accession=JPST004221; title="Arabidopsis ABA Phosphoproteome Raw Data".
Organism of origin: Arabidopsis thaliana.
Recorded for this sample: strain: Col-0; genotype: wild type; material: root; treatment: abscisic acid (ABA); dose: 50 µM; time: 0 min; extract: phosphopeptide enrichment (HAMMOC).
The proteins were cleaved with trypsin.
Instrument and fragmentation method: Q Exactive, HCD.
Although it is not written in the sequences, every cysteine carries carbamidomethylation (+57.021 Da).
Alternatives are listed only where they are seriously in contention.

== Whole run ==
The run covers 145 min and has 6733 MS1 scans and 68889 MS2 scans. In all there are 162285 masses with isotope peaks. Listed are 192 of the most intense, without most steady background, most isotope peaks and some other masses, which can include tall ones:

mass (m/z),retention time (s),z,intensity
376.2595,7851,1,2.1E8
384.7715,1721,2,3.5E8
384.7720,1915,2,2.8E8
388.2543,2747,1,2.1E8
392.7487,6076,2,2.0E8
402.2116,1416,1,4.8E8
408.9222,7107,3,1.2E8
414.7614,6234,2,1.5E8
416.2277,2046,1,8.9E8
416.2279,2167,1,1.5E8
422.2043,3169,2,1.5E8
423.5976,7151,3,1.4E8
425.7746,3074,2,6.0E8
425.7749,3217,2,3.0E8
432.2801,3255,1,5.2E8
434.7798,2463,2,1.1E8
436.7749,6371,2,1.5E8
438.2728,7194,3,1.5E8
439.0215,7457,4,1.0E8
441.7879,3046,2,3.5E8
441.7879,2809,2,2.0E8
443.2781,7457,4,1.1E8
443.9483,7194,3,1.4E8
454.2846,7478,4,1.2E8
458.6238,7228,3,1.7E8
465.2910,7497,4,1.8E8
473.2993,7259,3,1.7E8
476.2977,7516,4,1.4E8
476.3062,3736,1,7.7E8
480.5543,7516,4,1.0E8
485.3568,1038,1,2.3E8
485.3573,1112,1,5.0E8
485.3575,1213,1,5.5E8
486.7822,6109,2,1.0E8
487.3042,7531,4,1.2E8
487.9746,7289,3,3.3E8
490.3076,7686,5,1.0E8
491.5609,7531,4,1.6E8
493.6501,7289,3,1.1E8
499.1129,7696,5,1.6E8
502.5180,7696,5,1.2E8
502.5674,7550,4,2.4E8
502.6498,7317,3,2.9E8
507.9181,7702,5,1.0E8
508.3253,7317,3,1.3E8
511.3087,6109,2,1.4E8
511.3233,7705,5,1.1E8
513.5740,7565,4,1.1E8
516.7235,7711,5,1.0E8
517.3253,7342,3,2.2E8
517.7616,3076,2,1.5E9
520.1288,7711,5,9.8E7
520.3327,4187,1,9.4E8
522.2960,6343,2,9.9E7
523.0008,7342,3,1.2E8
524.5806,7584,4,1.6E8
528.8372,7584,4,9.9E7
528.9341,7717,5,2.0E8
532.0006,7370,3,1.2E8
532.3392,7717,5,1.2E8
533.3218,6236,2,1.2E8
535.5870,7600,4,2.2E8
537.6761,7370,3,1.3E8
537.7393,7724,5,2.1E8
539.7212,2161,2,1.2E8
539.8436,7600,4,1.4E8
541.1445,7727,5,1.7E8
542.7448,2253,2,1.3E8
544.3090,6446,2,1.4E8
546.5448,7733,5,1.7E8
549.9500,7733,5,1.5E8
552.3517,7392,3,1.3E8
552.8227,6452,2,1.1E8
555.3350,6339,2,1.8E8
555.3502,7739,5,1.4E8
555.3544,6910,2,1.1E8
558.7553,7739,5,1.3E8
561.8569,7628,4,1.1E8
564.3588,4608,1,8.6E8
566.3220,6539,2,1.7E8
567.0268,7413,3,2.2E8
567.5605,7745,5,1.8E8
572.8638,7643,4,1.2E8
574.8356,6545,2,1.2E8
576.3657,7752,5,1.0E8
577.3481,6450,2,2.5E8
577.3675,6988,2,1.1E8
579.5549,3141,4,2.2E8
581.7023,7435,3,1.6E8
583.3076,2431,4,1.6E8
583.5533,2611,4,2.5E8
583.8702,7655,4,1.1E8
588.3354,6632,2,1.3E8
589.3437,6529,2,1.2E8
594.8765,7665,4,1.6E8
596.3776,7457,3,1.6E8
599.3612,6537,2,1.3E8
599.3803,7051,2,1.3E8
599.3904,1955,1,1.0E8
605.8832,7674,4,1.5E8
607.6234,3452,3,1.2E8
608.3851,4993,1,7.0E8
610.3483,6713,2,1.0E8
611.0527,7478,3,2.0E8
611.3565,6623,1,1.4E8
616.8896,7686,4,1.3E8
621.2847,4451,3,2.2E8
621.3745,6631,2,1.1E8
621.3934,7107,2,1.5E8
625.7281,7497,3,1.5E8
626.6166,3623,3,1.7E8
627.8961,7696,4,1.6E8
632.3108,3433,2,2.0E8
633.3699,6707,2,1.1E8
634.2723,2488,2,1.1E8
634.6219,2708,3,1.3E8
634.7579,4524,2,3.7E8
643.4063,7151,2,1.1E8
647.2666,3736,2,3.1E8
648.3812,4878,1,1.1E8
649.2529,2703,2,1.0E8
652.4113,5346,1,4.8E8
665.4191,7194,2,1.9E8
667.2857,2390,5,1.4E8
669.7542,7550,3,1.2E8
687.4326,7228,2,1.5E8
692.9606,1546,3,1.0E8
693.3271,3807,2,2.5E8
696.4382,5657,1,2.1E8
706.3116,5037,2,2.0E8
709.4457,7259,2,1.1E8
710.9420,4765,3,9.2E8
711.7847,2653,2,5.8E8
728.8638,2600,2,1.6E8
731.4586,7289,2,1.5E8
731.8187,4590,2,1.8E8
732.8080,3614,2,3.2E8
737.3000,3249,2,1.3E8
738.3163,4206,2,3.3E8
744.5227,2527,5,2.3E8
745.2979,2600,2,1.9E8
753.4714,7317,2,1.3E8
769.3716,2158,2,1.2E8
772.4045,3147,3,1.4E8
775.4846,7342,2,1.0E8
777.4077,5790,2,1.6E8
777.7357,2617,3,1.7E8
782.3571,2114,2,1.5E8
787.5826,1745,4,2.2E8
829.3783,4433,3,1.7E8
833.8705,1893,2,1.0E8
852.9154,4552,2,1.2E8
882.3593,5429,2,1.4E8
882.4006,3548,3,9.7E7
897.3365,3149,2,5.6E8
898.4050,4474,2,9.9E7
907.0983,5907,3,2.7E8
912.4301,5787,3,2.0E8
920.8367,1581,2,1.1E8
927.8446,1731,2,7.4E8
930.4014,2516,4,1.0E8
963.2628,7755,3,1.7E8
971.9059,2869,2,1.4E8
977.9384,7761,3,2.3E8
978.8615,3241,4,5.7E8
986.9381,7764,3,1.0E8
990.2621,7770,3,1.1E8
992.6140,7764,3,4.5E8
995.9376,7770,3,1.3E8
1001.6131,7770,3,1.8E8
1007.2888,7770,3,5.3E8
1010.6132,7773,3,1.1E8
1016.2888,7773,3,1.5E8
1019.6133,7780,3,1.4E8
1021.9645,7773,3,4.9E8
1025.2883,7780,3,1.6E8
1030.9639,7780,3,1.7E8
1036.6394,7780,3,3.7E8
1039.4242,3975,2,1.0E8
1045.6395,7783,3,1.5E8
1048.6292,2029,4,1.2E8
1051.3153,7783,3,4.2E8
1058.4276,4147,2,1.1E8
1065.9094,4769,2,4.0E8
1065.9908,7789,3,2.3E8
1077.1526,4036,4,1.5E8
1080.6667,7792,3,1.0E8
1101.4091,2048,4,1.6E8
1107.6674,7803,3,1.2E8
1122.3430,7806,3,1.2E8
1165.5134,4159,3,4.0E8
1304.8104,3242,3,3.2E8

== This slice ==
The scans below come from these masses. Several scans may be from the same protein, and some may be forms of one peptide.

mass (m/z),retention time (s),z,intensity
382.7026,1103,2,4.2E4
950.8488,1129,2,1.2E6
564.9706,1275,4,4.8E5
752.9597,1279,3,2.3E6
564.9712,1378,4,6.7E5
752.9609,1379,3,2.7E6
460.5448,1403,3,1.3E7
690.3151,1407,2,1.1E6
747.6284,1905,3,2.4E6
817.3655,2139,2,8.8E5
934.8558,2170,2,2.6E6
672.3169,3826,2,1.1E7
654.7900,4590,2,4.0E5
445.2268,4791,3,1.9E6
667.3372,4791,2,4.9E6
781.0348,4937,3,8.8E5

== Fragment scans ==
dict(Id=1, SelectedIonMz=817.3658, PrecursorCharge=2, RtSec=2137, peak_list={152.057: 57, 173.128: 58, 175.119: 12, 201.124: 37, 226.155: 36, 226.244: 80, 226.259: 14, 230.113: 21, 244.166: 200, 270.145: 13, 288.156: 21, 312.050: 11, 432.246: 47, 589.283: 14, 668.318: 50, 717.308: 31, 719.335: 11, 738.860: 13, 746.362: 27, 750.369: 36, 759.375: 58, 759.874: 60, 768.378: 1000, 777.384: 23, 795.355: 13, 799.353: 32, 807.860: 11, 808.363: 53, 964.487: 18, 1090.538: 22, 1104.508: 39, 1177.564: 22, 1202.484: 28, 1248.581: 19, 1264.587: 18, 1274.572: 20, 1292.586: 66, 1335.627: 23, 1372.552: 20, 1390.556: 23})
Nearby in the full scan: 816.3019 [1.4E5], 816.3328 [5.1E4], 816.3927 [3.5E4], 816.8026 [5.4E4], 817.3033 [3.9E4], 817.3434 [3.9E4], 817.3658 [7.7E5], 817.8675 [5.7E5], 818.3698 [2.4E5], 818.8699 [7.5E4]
Explained peaks: {"y2 +PK": 244.166, "y4 +ST": 432.246, "y8": 964.487, "y13++": 717.308, "b2 +SL": 201.124, "b3 +S": 288.156, "b11": 1202.484, "b13 +ST": 1390.556, "y2-H2O": 226.155, "y10-H3PO4": 1090.538, "y11-H3PO4": 1177.564, "y11-H3PO4++": 589.283, "y13-H3PO4": 1335.627, "y13-H3PO4++": 668.318, "b3-H2O": 270.145, "b8-H3PO4": 719.335, "b11-H3PO4": 1104.508, "b13-H3PO4": 1292.586, "b13-H2O": 1372.552, "a2": 173.128, "parent-H3PO4++": 768.378, "parent-H2O++": 808.363}
Possible identities:
* SLSASGS[+79.9663]FRNDSTPK 0.60
* SLSAS[+79.9663]GSFRNDSTPK 0.40
Localization is not certain.

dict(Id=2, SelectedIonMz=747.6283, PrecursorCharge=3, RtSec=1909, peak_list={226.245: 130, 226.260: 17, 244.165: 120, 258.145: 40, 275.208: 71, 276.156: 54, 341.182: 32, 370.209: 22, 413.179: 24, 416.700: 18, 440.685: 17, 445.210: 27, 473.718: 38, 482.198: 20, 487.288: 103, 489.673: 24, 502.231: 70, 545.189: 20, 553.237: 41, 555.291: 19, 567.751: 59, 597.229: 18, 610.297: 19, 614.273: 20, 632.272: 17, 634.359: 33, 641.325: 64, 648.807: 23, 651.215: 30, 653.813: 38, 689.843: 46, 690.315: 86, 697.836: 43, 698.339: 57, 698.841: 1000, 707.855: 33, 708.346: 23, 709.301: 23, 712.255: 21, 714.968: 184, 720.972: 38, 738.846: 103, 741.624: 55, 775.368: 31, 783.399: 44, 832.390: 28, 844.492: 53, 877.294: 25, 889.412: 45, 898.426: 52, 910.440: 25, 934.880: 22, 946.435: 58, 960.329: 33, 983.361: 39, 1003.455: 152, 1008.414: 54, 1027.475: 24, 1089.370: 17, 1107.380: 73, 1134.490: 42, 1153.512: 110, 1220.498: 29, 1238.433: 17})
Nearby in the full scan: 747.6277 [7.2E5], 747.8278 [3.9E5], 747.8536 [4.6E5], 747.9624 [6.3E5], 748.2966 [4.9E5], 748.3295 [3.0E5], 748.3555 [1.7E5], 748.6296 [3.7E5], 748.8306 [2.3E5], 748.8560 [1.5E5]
Explained peaks: {"y2 +EK": 276.156, "y8": 775.368, "y9 +G": 832.390, "y9++": 416.700, "y10 +G": 889.412, "y10++": 445.210, "y11 +G": 946.435, "y11++": 473.718, "y12 +G": 1003.455, "y12++": 502.231, "y13 +M": 1134.490, "y13++": 567.751, "y14++ +E": 632.272, "b7": 877.294, "b8++ +T": 489.673, "b9 +E": 1107.380, "b20++": 983.361, "y2-H2O": 258.145, "b8-H2O": 960.329, "b9-H2O": 1089.370, "b9-H2O++": 545.189, "parent-H3PO4+++": 714.968, "parent-H2O+++": 741.624}
Possible identities:
* SRSY[+79.9663]GDMTEMGGGGGGGGRDEK 0.55
* SRS[+79.9663]YGDMTEMGGGGGGGGRDEK 0.20
* S[+79.9663]RSYGDMTEMGGGGGGGGRDEK 0.10
Localization is not certain.

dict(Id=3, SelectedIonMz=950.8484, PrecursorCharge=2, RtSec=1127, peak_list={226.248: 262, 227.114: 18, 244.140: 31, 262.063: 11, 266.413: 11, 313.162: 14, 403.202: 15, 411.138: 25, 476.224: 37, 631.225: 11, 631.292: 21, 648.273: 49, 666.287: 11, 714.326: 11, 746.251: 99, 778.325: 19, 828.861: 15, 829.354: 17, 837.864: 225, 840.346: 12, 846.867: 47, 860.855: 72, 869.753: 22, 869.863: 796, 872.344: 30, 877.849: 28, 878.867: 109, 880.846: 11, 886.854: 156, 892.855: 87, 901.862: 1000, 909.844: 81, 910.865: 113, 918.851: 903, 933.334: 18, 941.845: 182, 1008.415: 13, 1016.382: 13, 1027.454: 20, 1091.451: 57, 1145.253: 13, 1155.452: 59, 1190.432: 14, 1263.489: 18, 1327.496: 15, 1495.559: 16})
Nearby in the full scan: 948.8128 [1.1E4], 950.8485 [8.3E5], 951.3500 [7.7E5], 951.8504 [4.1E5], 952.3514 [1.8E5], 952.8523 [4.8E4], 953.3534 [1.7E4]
Explained peaks: {"y5": 403.202, "y9": 631.292, "y10 +M[+15.9949]": 778.325, "y12 +TE": 1008.415, "y13 +M[+15.9949]": 1155.452, "y15 +GD": 1327.496, "b2 +SR": 244.140, "b3 +S[+79.9663]": 411.138, "b5 +YG": 631.225, "b6 +D": 746.251, "y10-CH4SO": 714.326, "y13-CH4SO": 1091.451, "b2-NH3": 227.114, "b3-H3PO4": 313.162, "b4-H3PO4": 476.224, "b6-H3PO4": 648.273, "parent-H3PO4++": 901.862, "parent-CH4SO++": 918.851, "parent-H2O++": 941.845}
Possible identities:
* SRS[+79.9663]YGDM[+15.9949]TEM[+15.9949]GGGGGGGGR 0.98

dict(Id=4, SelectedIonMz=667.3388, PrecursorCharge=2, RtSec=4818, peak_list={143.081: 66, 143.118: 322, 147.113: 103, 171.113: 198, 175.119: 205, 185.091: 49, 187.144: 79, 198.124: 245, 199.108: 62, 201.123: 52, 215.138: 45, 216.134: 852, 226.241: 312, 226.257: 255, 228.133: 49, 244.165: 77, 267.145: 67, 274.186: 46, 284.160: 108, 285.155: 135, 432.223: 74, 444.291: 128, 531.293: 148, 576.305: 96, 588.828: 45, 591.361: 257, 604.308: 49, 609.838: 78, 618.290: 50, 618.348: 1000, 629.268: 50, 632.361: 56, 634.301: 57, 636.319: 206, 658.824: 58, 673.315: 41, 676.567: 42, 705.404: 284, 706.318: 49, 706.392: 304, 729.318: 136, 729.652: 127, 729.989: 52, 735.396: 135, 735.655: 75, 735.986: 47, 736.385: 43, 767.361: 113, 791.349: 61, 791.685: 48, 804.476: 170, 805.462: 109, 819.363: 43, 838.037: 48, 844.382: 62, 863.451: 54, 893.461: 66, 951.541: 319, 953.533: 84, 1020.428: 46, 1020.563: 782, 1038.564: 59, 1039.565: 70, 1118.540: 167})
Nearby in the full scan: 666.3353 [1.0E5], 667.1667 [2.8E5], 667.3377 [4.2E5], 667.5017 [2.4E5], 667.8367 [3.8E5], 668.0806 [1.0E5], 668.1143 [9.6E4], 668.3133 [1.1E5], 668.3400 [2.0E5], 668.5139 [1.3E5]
Explained peaks: {"y1 +R": 175.119, "y2 +V": 274.186, "y4 +GL": 444.291, "y5 +F": 591.361, "y6 +N": 705.404, "y7 +V": 804.476, "y8 +F": 951.541, "y9 +S[+79.9663]": 1118.540, "b2 +SK": 216.134, "b5 +S[+79.9663]FV": 629.268, "y9-H3PO4": 1020.563, "b2-H2O": 198.124, "b2-NH3": 199.108, "b3-H3PO4": 285.155, "b4-H3PO4": 432.223, "b5-H3PO4": 531.293, "parent-H3PO4++": 618.348, "parent-NH3++": 658.824, "internal GL-CO": 143.118, "internal GL": 171.113}
Possible identities:
* SKS[+79.9663]FVNFGLVR 0.99

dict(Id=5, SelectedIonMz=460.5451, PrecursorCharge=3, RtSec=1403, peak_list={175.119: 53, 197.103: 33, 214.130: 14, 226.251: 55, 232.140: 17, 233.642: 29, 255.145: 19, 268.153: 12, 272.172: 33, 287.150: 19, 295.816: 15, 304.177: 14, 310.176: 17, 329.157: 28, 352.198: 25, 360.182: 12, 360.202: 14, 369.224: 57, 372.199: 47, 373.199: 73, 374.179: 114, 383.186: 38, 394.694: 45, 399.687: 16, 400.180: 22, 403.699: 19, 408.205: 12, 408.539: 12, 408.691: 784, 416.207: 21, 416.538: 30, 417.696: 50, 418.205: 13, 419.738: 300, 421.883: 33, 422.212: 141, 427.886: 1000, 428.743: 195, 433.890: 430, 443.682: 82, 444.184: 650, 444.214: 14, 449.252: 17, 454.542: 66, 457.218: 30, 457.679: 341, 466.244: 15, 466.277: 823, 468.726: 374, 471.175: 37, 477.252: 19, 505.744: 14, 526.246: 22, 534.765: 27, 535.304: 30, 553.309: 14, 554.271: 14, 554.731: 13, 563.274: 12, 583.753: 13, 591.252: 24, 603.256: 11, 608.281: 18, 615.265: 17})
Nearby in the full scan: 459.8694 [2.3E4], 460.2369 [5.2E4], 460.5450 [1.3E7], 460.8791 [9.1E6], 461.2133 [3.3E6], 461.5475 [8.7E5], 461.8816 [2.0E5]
Explained peaks: {"y1 +R": 175.119, "y2 +P": 272.172, "y3 +P": 369.224, "y4 +P": 466.277, "y4++": 233.642, "y7++ +FRS[+79.9663]": 468.726, "y9++ +DD": 583.753, "b2 +GR": 214.130, "b3 +D": 329.157, "b4 +D": 444.184, "b5 +F": 591.252, "b6++ +R": 374.179, "b7++ +S[+79.9663]": 457.679, "b9++ +PP": 554.731, "b10++ +P": 603.256, "y2-NH3": 255.145, "y3-NH3": 352.198, "y4-NH3": 449.252, "y5-H3PO4": 535.304, "y5-H2O": 615.265, "y5-H3PO4++": 268.153, "y7-H3PO4++": 419.738, "y8-H3PO4++": 477.252, "y9-H3PO4++": 534.765, "b2-NH3": 197.103, "b7-H3PO4++": 408.691, "b8-H3PO4++": 457.218, "b9-H3PO4++": 505.744, "b10-H3PO4++": 554.271, "parent-H3PO4+++": 427.886, "parent-H2O+++": 454.542, "internal FR": 304.177, "internal FRS[+79.9663]": 471.175}
Possible identities:
* GRDDFRS[+79.9663]PPPR 0.99

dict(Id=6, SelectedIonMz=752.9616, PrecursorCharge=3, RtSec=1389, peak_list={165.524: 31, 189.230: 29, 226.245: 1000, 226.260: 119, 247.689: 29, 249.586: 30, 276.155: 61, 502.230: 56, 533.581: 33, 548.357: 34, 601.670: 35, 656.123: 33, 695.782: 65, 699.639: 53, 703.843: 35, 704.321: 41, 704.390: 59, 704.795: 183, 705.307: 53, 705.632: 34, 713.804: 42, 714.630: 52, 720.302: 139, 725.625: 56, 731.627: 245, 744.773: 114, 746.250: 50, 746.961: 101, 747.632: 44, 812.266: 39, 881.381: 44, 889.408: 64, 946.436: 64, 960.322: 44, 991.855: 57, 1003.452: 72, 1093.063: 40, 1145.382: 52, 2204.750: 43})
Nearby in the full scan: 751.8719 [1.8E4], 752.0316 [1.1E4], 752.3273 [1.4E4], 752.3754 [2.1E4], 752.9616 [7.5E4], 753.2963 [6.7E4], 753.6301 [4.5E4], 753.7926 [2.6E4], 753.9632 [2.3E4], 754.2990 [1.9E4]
Explained peaks: {"y2 +EK": 276.155, "y10": 889.408, "y11 +G": 946.436, "y12 +G": 1003.452, "y12++": 502.230, "b6": 746.250, "b8-H2O": 960.322, "parent-H3PO4+++": 720.302, "parent-CH4SO+++": 731.627, "parent-H2O+++": 746.961}
Possible identities:
* S[+79.9663]RSYGDMTEM[+15.9949]GGGGGGGGRDEK 0.20
* S[+79.9663]RSYGDM[+15.9949]TEMGGGGGGGGRDEK 0.15
* SRS[+79.9663]YGDM[+15.9949]TEMGGGGGGGGRDEK 0.10
* SRSY[+79.9663]GDM[+15.9949]TEMGGGGGGGGRDEK 0.10
Localization is not certain.

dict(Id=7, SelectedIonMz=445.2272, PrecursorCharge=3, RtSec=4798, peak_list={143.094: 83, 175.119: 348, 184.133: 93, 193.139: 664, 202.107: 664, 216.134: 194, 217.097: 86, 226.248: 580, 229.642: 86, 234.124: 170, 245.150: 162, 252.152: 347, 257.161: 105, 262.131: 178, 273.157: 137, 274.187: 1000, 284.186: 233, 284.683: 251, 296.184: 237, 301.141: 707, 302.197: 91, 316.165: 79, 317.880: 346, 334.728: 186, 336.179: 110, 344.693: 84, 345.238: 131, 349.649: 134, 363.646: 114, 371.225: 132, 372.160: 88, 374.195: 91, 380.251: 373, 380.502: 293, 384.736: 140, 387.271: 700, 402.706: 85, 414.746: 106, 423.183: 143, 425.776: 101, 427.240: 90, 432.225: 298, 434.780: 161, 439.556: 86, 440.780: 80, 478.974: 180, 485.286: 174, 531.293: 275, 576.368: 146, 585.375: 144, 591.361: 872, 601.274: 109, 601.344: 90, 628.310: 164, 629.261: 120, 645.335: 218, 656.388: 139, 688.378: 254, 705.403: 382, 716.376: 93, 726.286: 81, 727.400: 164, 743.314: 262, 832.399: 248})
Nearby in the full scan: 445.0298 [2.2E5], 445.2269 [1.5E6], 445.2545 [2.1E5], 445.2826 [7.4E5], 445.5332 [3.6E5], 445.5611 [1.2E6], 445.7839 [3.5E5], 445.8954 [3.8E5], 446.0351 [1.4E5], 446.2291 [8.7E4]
Same neutral mass as scan 4, in a different charge state and at about the same time. Shared peaks include that scan's b2, y1, y2, y5 and y6.
Explained peaks: {"y1 +R": 175.119, "y2 +V": 274.187, "y3 +L": 387.271, "y5 +FG": 591.361, "y5++": 296.184, "y6 +N": 705.403, "b2 +SK": 216.134, "b6": 743.314, "b6++": 372.160, "y2-NH3": 257.161, "y6-NH3": 688.378, "y6-NH3++": 344.693, "b4-H3PO4": 432.225, "b5-H3PO4": 531.293, "b6-H3PO4": 645.335, "b6-NH3": 726.286, "b6-NH3++": 363.646, "parent-NH3+++": 439.556}
Possible identities:
* SKS[+79.9663]FVNFGLVR 0.90
* S[+79.9663]KSFVNFGLVR 0.10
Localization is not certain.

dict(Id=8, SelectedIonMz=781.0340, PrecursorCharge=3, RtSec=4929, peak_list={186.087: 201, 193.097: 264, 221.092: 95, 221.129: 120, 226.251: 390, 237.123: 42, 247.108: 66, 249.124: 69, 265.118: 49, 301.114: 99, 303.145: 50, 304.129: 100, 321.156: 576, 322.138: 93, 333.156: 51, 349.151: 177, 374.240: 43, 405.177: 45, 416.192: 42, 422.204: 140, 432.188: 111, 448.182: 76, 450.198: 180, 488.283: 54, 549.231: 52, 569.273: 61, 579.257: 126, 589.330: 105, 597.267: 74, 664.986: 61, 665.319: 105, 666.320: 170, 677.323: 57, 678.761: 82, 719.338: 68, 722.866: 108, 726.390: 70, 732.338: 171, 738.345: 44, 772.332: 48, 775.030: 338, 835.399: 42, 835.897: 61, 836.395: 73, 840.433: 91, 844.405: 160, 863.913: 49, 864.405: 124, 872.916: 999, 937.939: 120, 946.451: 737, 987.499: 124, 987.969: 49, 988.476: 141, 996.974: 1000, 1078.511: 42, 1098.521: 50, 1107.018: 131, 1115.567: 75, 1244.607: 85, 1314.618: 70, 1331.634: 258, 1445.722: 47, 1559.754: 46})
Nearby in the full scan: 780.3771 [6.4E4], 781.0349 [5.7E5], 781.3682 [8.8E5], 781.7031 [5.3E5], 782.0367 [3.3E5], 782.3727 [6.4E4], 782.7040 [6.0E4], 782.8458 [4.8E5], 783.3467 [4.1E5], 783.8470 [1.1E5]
Explained peaks: {"y3 +NLK": 374.240, "y4 +N": 488.283, "y5 +T": 589.330, "y6 +H": 726.390, "y7 +N": 840.433, "y8 +F": 987.499, "y9 +Q": 1115.567, "y10 +E": 1244.607, "y11 +S": 1331.634, "y11++": 666.320, "y12++ +I": 722.866, "y13 +D": 1559.754, "y14++ +Q": 844.405, "y15++ +G": 872.916, "y16++ +F": 946.451, "y17++ +T": 996.974, "y18++ +Y": 1078.511, "y18+++": 719.338, "y19++ +G": 1107.018, "y19+++": 738.345, "b3 +GAG": 186.087, "b4 +Y": 349.151, "b5 +T": 450.198, "b6 +F": 597.267, "y11-NH3": 1314.618, "y14-H2O++": 835.399, "y14-NH3++": 835.897, "y15-H2O++": 863.913, "y15-NH3++": 864.405, "y16-NH3++": 937.939, "y17-H2O++": 987.969, "b5-H2O": 432.188, "b6-H2O": 579.257, "a4": 321.156, "a5": 422.204, "a6": 569.273, "parent-H2O+++": 775.030, "internal GY-CO": 193.097, "internal GY": 221.092, "internal TF-CO": 221.129, "internal YT-CO": 237.123, "internal YT-H2O": 247.108, "internal TF": 249.124, "internal YT": 265.118, "internal GQD": 301.114, "internal GYT-H2O": 304.129, "internal GYT": 322.138, "internal FGQ": 333.156, "internal EQF": 405.177, "internal FGQD": 448.182, "y14-NH3++ isotope": 836.395}
Possible identities:
* GAGYTFGQDISEQFNHTNNLK 0.99

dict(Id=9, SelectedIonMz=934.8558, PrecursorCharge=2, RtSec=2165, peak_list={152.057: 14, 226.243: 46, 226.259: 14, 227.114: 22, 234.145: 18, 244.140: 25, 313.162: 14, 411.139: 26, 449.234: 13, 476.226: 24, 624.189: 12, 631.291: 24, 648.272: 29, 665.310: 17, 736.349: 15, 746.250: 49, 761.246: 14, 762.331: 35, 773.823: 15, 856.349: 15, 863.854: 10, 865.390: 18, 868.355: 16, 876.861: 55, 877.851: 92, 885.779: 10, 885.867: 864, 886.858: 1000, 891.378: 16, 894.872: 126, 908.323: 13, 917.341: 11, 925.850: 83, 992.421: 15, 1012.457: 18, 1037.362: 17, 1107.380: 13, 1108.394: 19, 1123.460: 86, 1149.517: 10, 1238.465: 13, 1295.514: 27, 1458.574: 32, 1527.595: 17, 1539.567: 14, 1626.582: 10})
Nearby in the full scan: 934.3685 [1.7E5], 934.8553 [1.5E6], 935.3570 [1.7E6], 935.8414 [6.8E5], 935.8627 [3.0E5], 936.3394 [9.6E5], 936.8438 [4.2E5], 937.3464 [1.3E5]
Compared with scan 3, this peptide measures about 31.99 Da lighter. Recurring here: scan 3's b2, b3, b6 and y9. Shifted by that mass: scan 3's y13 to 1123.460, y15 to 1295.514.
Explained peaks: {"y9": 631.291, "y10 +M": 762.331, "y11 +E": 891.378, "y12 +T": 992.421, "y13 +M": 1123.460, "y15 +GD": 1295.514, "y16 +Y": 1458.574, "b2 +SR": 244.140, "b3 +S[+79.9663]": 411.139, "b6 +YGD": 746.250, "b9 +MTE": 1107.380, "y17-H3PO4": 1527.595, "b2-NH3": 227.114, "b3-H3PO4": 313.162, "b4-H3PO4": 476.226, "b6-H3PO4": 648.272, "parent-H3PO4++": 885.867, "parent-H2O++": 925.850}
Possible identities:
* SRS[+79.9663]YGDMTEMGGGGGGGGR 0.98

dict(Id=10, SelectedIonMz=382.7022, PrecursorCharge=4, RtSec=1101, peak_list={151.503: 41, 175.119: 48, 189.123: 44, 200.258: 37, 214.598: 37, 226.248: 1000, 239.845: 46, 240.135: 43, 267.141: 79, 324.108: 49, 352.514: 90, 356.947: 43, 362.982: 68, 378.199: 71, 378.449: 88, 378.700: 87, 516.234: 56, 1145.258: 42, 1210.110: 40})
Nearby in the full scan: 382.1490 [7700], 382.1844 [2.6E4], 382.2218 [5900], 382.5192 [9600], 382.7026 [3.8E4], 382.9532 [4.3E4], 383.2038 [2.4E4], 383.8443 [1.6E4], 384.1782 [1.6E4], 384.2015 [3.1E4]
Explained peaks: -
Possible identities: unassigned

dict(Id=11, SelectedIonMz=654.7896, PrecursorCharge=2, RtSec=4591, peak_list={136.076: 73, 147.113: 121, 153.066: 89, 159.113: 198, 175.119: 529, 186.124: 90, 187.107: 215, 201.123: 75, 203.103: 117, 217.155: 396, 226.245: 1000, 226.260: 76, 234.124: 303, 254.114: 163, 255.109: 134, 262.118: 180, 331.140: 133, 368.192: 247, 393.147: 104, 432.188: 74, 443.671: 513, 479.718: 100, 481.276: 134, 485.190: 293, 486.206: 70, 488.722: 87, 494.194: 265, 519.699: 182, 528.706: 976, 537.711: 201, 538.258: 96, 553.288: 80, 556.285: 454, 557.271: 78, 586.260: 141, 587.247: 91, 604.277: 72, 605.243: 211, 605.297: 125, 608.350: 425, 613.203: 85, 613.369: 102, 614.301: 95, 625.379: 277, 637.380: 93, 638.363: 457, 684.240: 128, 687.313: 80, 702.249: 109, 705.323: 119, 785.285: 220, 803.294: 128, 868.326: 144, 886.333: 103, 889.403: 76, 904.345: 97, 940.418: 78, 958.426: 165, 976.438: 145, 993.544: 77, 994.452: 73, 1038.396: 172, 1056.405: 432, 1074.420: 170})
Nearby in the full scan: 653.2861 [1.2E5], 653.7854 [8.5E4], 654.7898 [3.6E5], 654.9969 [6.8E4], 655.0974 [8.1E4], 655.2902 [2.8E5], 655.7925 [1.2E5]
Explained peaks: {"y2 +VV": 217.155, "b2 +NF": 262.118, "b6": 702.249, "b7 +T": 803.294, "b8 +T": 904.345, "b3-H3PO4": 331.140, "b4-H3PO4": 432.188, "b5-H2O": 613.203, "b6-H3PO4": 604.277, "b6-H2O": 684.240, "b7-H3PO4": 705.323, "b7-H2O": 785.285, "b8-H2O": 886.333, "b10-H3PO4": 994.452, "b10-H2O": 1074.420, "a2": 234.124}
Possible identities:
* NFS[+79.9663]TTATTTSVV 0.90
* NFST[+79.9663]TATTTSVV 0.05
Localization is not certain.

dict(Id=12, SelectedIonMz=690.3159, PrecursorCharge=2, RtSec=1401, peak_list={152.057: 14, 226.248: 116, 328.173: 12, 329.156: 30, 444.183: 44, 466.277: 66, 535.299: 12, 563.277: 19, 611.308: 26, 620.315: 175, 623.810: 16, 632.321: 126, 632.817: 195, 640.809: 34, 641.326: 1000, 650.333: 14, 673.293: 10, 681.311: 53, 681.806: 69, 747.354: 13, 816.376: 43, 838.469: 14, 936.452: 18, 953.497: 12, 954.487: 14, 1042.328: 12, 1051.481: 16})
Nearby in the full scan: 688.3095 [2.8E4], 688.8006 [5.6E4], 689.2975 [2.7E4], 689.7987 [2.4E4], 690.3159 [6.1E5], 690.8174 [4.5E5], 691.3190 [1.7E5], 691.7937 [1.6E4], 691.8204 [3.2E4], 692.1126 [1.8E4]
Same neutral mass as scan 5, at another charge and at about the same time. The peaks in common include that scan's b3, b4 and y4.
Explained peaks: {"y4": 466.277, "y7 +FRS[+79.9663]": 936.452, "y8 +D": 1051.481, "b3 +GRD": 329.156, "b4 +D": 444.183, "b6 +FR": 747.354, "y5-H3PO4": 535.299, "y7-H3PO4": 838.469, "y8-H3PO4": 953.497, "b7-H3PO4": 816.376, "parent-H3PO4++": 641.326, "parent-H2O++": 681.311, "parent-NH3++": 681.806}
Possible identities:
* GRDDFRS[+79.9663]PPPR 0.90

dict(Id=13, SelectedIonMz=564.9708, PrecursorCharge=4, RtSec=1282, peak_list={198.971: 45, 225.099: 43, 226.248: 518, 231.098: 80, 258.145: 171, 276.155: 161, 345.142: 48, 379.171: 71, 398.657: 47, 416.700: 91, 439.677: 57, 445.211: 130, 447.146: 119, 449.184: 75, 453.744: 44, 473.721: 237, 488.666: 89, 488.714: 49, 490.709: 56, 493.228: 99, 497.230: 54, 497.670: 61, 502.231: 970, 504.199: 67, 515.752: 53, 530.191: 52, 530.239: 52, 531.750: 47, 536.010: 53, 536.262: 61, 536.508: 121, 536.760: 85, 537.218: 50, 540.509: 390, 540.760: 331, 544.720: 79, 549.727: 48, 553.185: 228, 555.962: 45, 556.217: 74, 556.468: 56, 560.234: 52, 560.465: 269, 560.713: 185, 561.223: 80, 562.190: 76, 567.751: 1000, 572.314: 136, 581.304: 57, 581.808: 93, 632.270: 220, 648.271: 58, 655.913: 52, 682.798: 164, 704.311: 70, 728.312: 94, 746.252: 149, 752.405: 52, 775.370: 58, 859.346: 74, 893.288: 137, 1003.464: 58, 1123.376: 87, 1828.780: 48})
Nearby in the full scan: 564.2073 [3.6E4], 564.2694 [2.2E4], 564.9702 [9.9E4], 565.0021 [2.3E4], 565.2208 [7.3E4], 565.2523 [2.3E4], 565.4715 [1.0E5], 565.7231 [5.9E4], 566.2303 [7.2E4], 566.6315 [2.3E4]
Explained peaks: {"y2 +EK": 276.155, "y8": 775.370, "y9++ +G": 416.700, "y10++ +G": 445.211, "y11++ +G": 473.721, "y12 +G": 1003.464, "y12++": 502.231, "y13++ +M": 567.751, "y14++ +E": 632.270, "y15++ +T": 682.798, "b6": 746.252, "b7 +M[+15.9949]": 893.288, "b7++": 447.146, "b8++ +T": 497.670, "b9 +E": 1123.376, "b9++": 562.190, "y2-H2O": 258.145, "y12-H2O++": 493.228, "b6-H3PO4": 648.271, "b8-H2O++": 488.666, "b9-H2O++": 553.185, "parent-H2O++++": 560.465, "parent-NH3++++": 560.713, "internal TE": 231.098}
Possible identities:
* SRS[+79.9663]YGDM[+15.9949]TEMGGGGGGGGRDEK 0.40
* S[+79.9663]RSYGDM[+15.9949]TEMGGGGGGGGRDEK 0.35
* SRSY[+79.9663]GDM[+15.9949]TEMGGGGGGGGRDEK 0.20
Localization is not certain.

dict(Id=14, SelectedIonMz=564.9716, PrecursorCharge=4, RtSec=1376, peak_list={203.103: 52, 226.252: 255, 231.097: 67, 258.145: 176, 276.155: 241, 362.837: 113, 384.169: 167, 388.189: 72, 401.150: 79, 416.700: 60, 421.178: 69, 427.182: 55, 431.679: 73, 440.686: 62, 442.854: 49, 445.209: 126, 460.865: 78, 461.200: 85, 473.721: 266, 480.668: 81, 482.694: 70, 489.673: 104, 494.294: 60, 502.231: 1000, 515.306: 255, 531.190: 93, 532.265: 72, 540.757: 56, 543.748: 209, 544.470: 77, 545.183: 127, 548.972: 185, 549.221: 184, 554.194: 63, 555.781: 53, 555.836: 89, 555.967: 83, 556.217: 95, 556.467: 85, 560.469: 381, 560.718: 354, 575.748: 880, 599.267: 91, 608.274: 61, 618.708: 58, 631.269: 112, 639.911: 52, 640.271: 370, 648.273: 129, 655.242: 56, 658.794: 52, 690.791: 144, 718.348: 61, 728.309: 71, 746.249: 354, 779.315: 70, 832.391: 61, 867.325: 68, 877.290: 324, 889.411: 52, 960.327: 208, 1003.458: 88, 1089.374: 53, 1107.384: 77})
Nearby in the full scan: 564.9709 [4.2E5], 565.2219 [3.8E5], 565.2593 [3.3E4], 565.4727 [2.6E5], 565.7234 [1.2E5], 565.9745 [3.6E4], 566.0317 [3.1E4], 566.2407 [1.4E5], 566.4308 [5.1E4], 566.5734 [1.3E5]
Explained peaks: {"y2 +EK": 276.155, "y7": 718.348, "y8++ +G": 388.189, "y9 +G": 832.391, "y9++": 416.700, "y10 +G": 889.411, "y10++": 445.209, "y11++ +G": 473.721, "y12 +G": 1003.458, "y12++": 502.231, "y13++ +M[+15.9949]": 575.748, "y13+++": 384.169, "y14++ +E": 640.271, "y14+++": 427.182, "y15++ +T": 690.791, "y15+++": 460.865, "b6": 746.249, "b7 +M": 877.290, "b8++ +T": 489.673, "b9 +E": 1107.384, "b9++": 554.194, "y2-H2O": 258.145, "y13-CH4SO++": 543.748, "y14-CH4SO++": 608.274, "y14-H2O++": 631.269, "y15-CH4SO++": 658.794, "b6-H3PO4": 648.273, "b7-H3PO4": 779.315, "b8-H2O": 960.327, "b8-H3PO4++": 440.686, "b8-H2O++": 480.668, "b9-H2O": 1089.374, "b9-H2O++": 545.183, "b10-H2O++": 618.708, "parent-CH4SO++++": 548.972, "parent-H2O++++": 560.469, "parent-NH3++++": 560.718, "internal TE-CO": 203.103, "internal TE": 231.097, "y15+++ isotope": 461.200, "parent-CH4SO++++ isotope": 549.221}
Possible identities:
* SRS[+79.9663]YGDMTEM[+15.9949]GGGGGGGGRDEK 0.55
* S[+79.9663]RSYGDMTEM[+15.9949]GGGGGGGGRDEK 0.45
Localization is not certain.

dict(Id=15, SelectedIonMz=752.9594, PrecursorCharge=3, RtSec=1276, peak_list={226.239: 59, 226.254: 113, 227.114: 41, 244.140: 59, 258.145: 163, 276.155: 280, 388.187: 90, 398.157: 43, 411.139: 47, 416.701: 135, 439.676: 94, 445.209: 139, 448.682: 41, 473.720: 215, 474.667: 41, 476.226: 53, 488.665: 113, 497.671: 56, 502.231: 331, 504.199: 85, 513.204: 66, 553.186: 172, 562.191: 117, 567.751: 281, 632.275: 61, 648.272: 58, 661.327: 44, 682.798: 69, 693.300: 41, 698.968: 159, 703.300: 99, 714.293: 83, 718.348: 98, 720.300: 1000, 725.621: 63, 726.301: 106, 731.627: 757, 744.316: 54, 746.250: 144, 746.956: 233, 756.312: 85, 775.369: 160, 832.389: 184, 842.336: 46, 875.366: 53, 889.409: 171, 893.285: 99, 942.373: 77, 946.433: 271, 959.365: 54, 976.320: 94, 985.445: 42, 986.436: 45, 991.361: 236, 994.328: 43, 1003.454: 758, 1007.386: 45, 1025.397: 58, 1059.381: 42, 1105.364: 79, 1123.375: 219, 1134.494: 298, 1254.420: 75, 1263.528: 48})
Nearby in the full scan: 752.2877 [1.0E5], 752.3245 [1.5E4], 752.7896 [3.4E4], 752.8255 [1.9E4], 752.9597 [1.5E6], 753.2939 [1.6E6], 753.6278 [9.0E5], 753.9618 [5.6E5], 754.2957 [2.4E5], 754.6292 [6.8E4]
Against scan 3, the neutral mass is about 356.17 Da heavier. The peaks in common include scan 3's b2, b3 and b6. Shifted by that mass: scan 3's y10 to 1134.494 (y13 here).
Explained peaks: {"y2 +EK": 276.155, "y6": 661.327, "y7 +G": 718.348, "y8 +G": 775.369, "y8++": 388.187, "y9 +G": 832.389, "y9++": 416.701, "y10 +G": 889.409, "y10++": 445.209, "y11 +G": 946.433, "y11++": 473.720, "y12 +G": 1003.454, "y12++": 502.231, "y13 +M": 1134.494, "y13++": 567.751, "y14 +E": 1263.528, "y14++": 632.275, "y15++ +T": 682.798, "y16++ +M[+15.9949]": 756.312, "y18++ +GD": 842.336, "b2 +SR": 244.140, "b3 +S[+79.9663]": 411.139, "b6 +YGD": 746.250, "b7 +M[+15.9949]": 893.285, "b8 +T": 994.328, "b8++": 497.671, "b9 +E": 1123.375, "b9++": 562.191, "b10 +M": 1254.420, "b20++": 991.361, "y2-H2O": 258.145, "y12-H2O": 985.445, "y12-NH3": 986.436, "b2-NH3": 227.114, "b4-H3PO4": 476.226, "b6-H3PO4": 648.272, "b7-H3PO4++": 398.157, "b8-H2O": 976.320, "b8-H3PO4++": 448.682, "b8-H2O++": 488.665, "b9-H3PO4": 1025.397, "b9-CH4SO": 1059.381, "b9-H2O": 1105.364, "b9-H3PO4++": 513.204, "b9-H2O++": 553.186, "b20-H3PO4++": 942.373, "parent-H3PO4+++": 720.300, "parent-CH4SO+++": 731.627, "parent-H2O+++": 746.956}
Possible identities:
* SRS[+79.9663]YGDM[+15.9949]TEMGGGGGGGGRDEK 0.98

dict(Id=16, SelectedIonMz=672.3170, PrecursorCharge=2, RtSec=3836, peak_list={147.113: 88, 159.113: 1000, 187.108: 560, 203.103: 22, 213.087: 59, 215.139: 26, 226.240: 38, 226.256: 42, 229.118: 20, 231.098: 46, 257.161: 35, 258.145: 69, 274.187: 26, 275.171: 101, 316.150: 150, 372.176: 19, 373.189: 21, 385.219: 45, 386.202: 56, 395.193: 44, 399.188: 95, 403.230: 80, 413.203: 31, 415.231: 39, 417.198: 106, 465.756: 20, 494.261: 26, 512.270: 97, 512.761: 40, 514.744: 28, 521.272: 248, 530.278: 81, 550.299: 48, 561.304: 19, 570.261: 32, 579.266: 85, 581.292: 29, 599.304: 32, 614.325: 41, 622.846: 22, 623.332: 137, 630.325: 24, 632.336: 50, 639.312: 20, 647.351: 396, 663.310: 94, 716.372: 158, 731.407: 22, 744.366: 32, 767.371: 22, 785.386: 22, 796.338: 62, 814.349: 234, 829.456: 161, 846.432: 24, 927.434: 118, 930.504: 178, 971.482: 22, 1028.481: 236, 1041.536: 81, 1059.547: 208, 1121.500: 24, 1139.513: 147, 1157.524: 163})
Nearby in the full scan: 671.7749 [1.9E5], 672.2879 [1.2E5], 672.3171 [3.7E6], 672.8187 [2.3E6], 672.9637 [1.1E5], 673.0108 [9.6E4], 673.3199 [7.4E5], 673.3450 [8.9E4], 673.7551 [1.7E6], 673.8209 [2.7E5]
Explained peaks: {"y1 +K": 147.113, "y2 +Q": 275.171, "y3 +Q": 403.230, "y4 +F": 550.299, "y5 +P": 647.351, "y6 +S[+79.9663]": 814.349, "y7 +L": 927.434, "y8 +T": 1028.481, "y8++": 514.744, "y9 +E": 1157.524, "y9++": 579.266, "b2 +SV": 187.108, "b3 +E": 316.150, "b4 +T": 417.198, "b5 +L": 530.278, "y2-H2O": 257.161, "y2-NH3": 258.145, "y3-H2O": 385.219, "y3-NH3": 386.202, "y5-NH3": 630.325, "y6-H3PO4": 716.372, "y6-H2O": 796.338, "y7-H3PO4": 829.456, "y7-H3PO4++": 415.231, "y8-H3PO4": 930.504, "y8-H3PO4++": 465.756, "y9-H3PO4": 1059.547, "y9-H2O": 1139.513, "y9-H2O++": 570.261, "b4-H2O": 399.188, "b5-H2O": 512.270, "b6-H3PO4": 599.304, "b9-H3PO4": 971.482, "a2": 159.113, "parent-H3PO4++": 623.332, "parent-H2O++": 663.310, "internal ET-CO": 203.103, "internal ET-H2O": 213.087, "internal TL": 215.139, "internal VE": 229.118, "internal ET": 231.098, "internal PFQ": 373.189}
Possible identities:
* SVETLS[+79.9663]PFQQK 0.99

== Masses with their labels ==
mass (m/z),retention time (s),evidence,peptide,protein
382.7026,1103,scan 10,unknown,-
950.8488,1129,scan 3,SRS[+79.9663]YGDM[+15.9949]TEM[+15.9949]GGGGGGGGR,At2g25430
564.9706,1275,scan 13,SRS[+79.9663]YGDM[+15.9949]TEMGGGGGGGGRDEK (site uncertain),At2g25430
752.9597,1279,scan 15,SRS[+79.9663]YGDM[+15.9949]TEMGGGGGGGGRDEK,At2g25430
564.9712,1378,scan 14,SRS[+79.9663]YGDMTEM[+15.9949]GGGGGGGGRDEK (site uncertain),At2g25430
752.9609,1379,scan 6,S[+79.9663]RSYGDMTEM[+15.9949]GGGGGGGGRDEK (only a guess),"At2g25430, if the peptide is right"
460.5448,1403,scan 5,GRDDFRS[+79.9663]PPPR,At2g25430
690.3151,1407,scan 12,GRDDFRS[+79.9663]PPPR,At2g25430
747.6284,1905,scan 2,SRSY[+79.9663]GDMTEMGGGGGGGGRDEK (site uncertain),At2g25430
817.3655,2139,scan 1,SLSASGS[+79.9663]FRNDSTPK (site uncertain),FKFBP
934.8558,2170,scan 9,SRS[+79.9663]YGDMTEMGGGGGGGGR,At2g25430
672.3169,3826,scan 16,SVETLS[+79.9663]PFQQK,FKFBP
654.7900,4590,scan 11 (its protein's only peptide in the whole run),NFS[+79.9663]TTATTTSVV (site uncertain),At4g20390 (rests on one peptide)
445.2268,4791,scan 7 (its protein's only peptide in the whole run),SKS[+79.9663]FVNFGLVR (site uncertain),ACR4 (rests on one peptide)
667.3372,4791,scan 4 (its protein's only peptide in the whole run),SKS[+79.9663]FVNFGLVR,ACR4 (rests on one peptide)
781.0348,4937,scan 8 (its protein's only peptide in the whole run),GAGYTFGQDISEQFNHTNNLK,PP2A3 (or a close relative) (rests on one peptide)

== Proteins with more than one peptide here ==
- Scans 1 and 16: 2 peptides of 6-phosphofructo-2-kinase/fructose-2,6-bisphosphatase (FKFBP, Q9MB58). These scans cover residues 214-228 and 271-281 of its 744 residues.
- Scans 2, 3, 5, 9, 12, 13, 14 and 15: 3 peptides of Putative clathrin assembly protein At2g25430 (At2g25430, Q8LF20). These scans cover residues 181-191 and 219-240 of its 653 residues. Scan 6 may belong here too.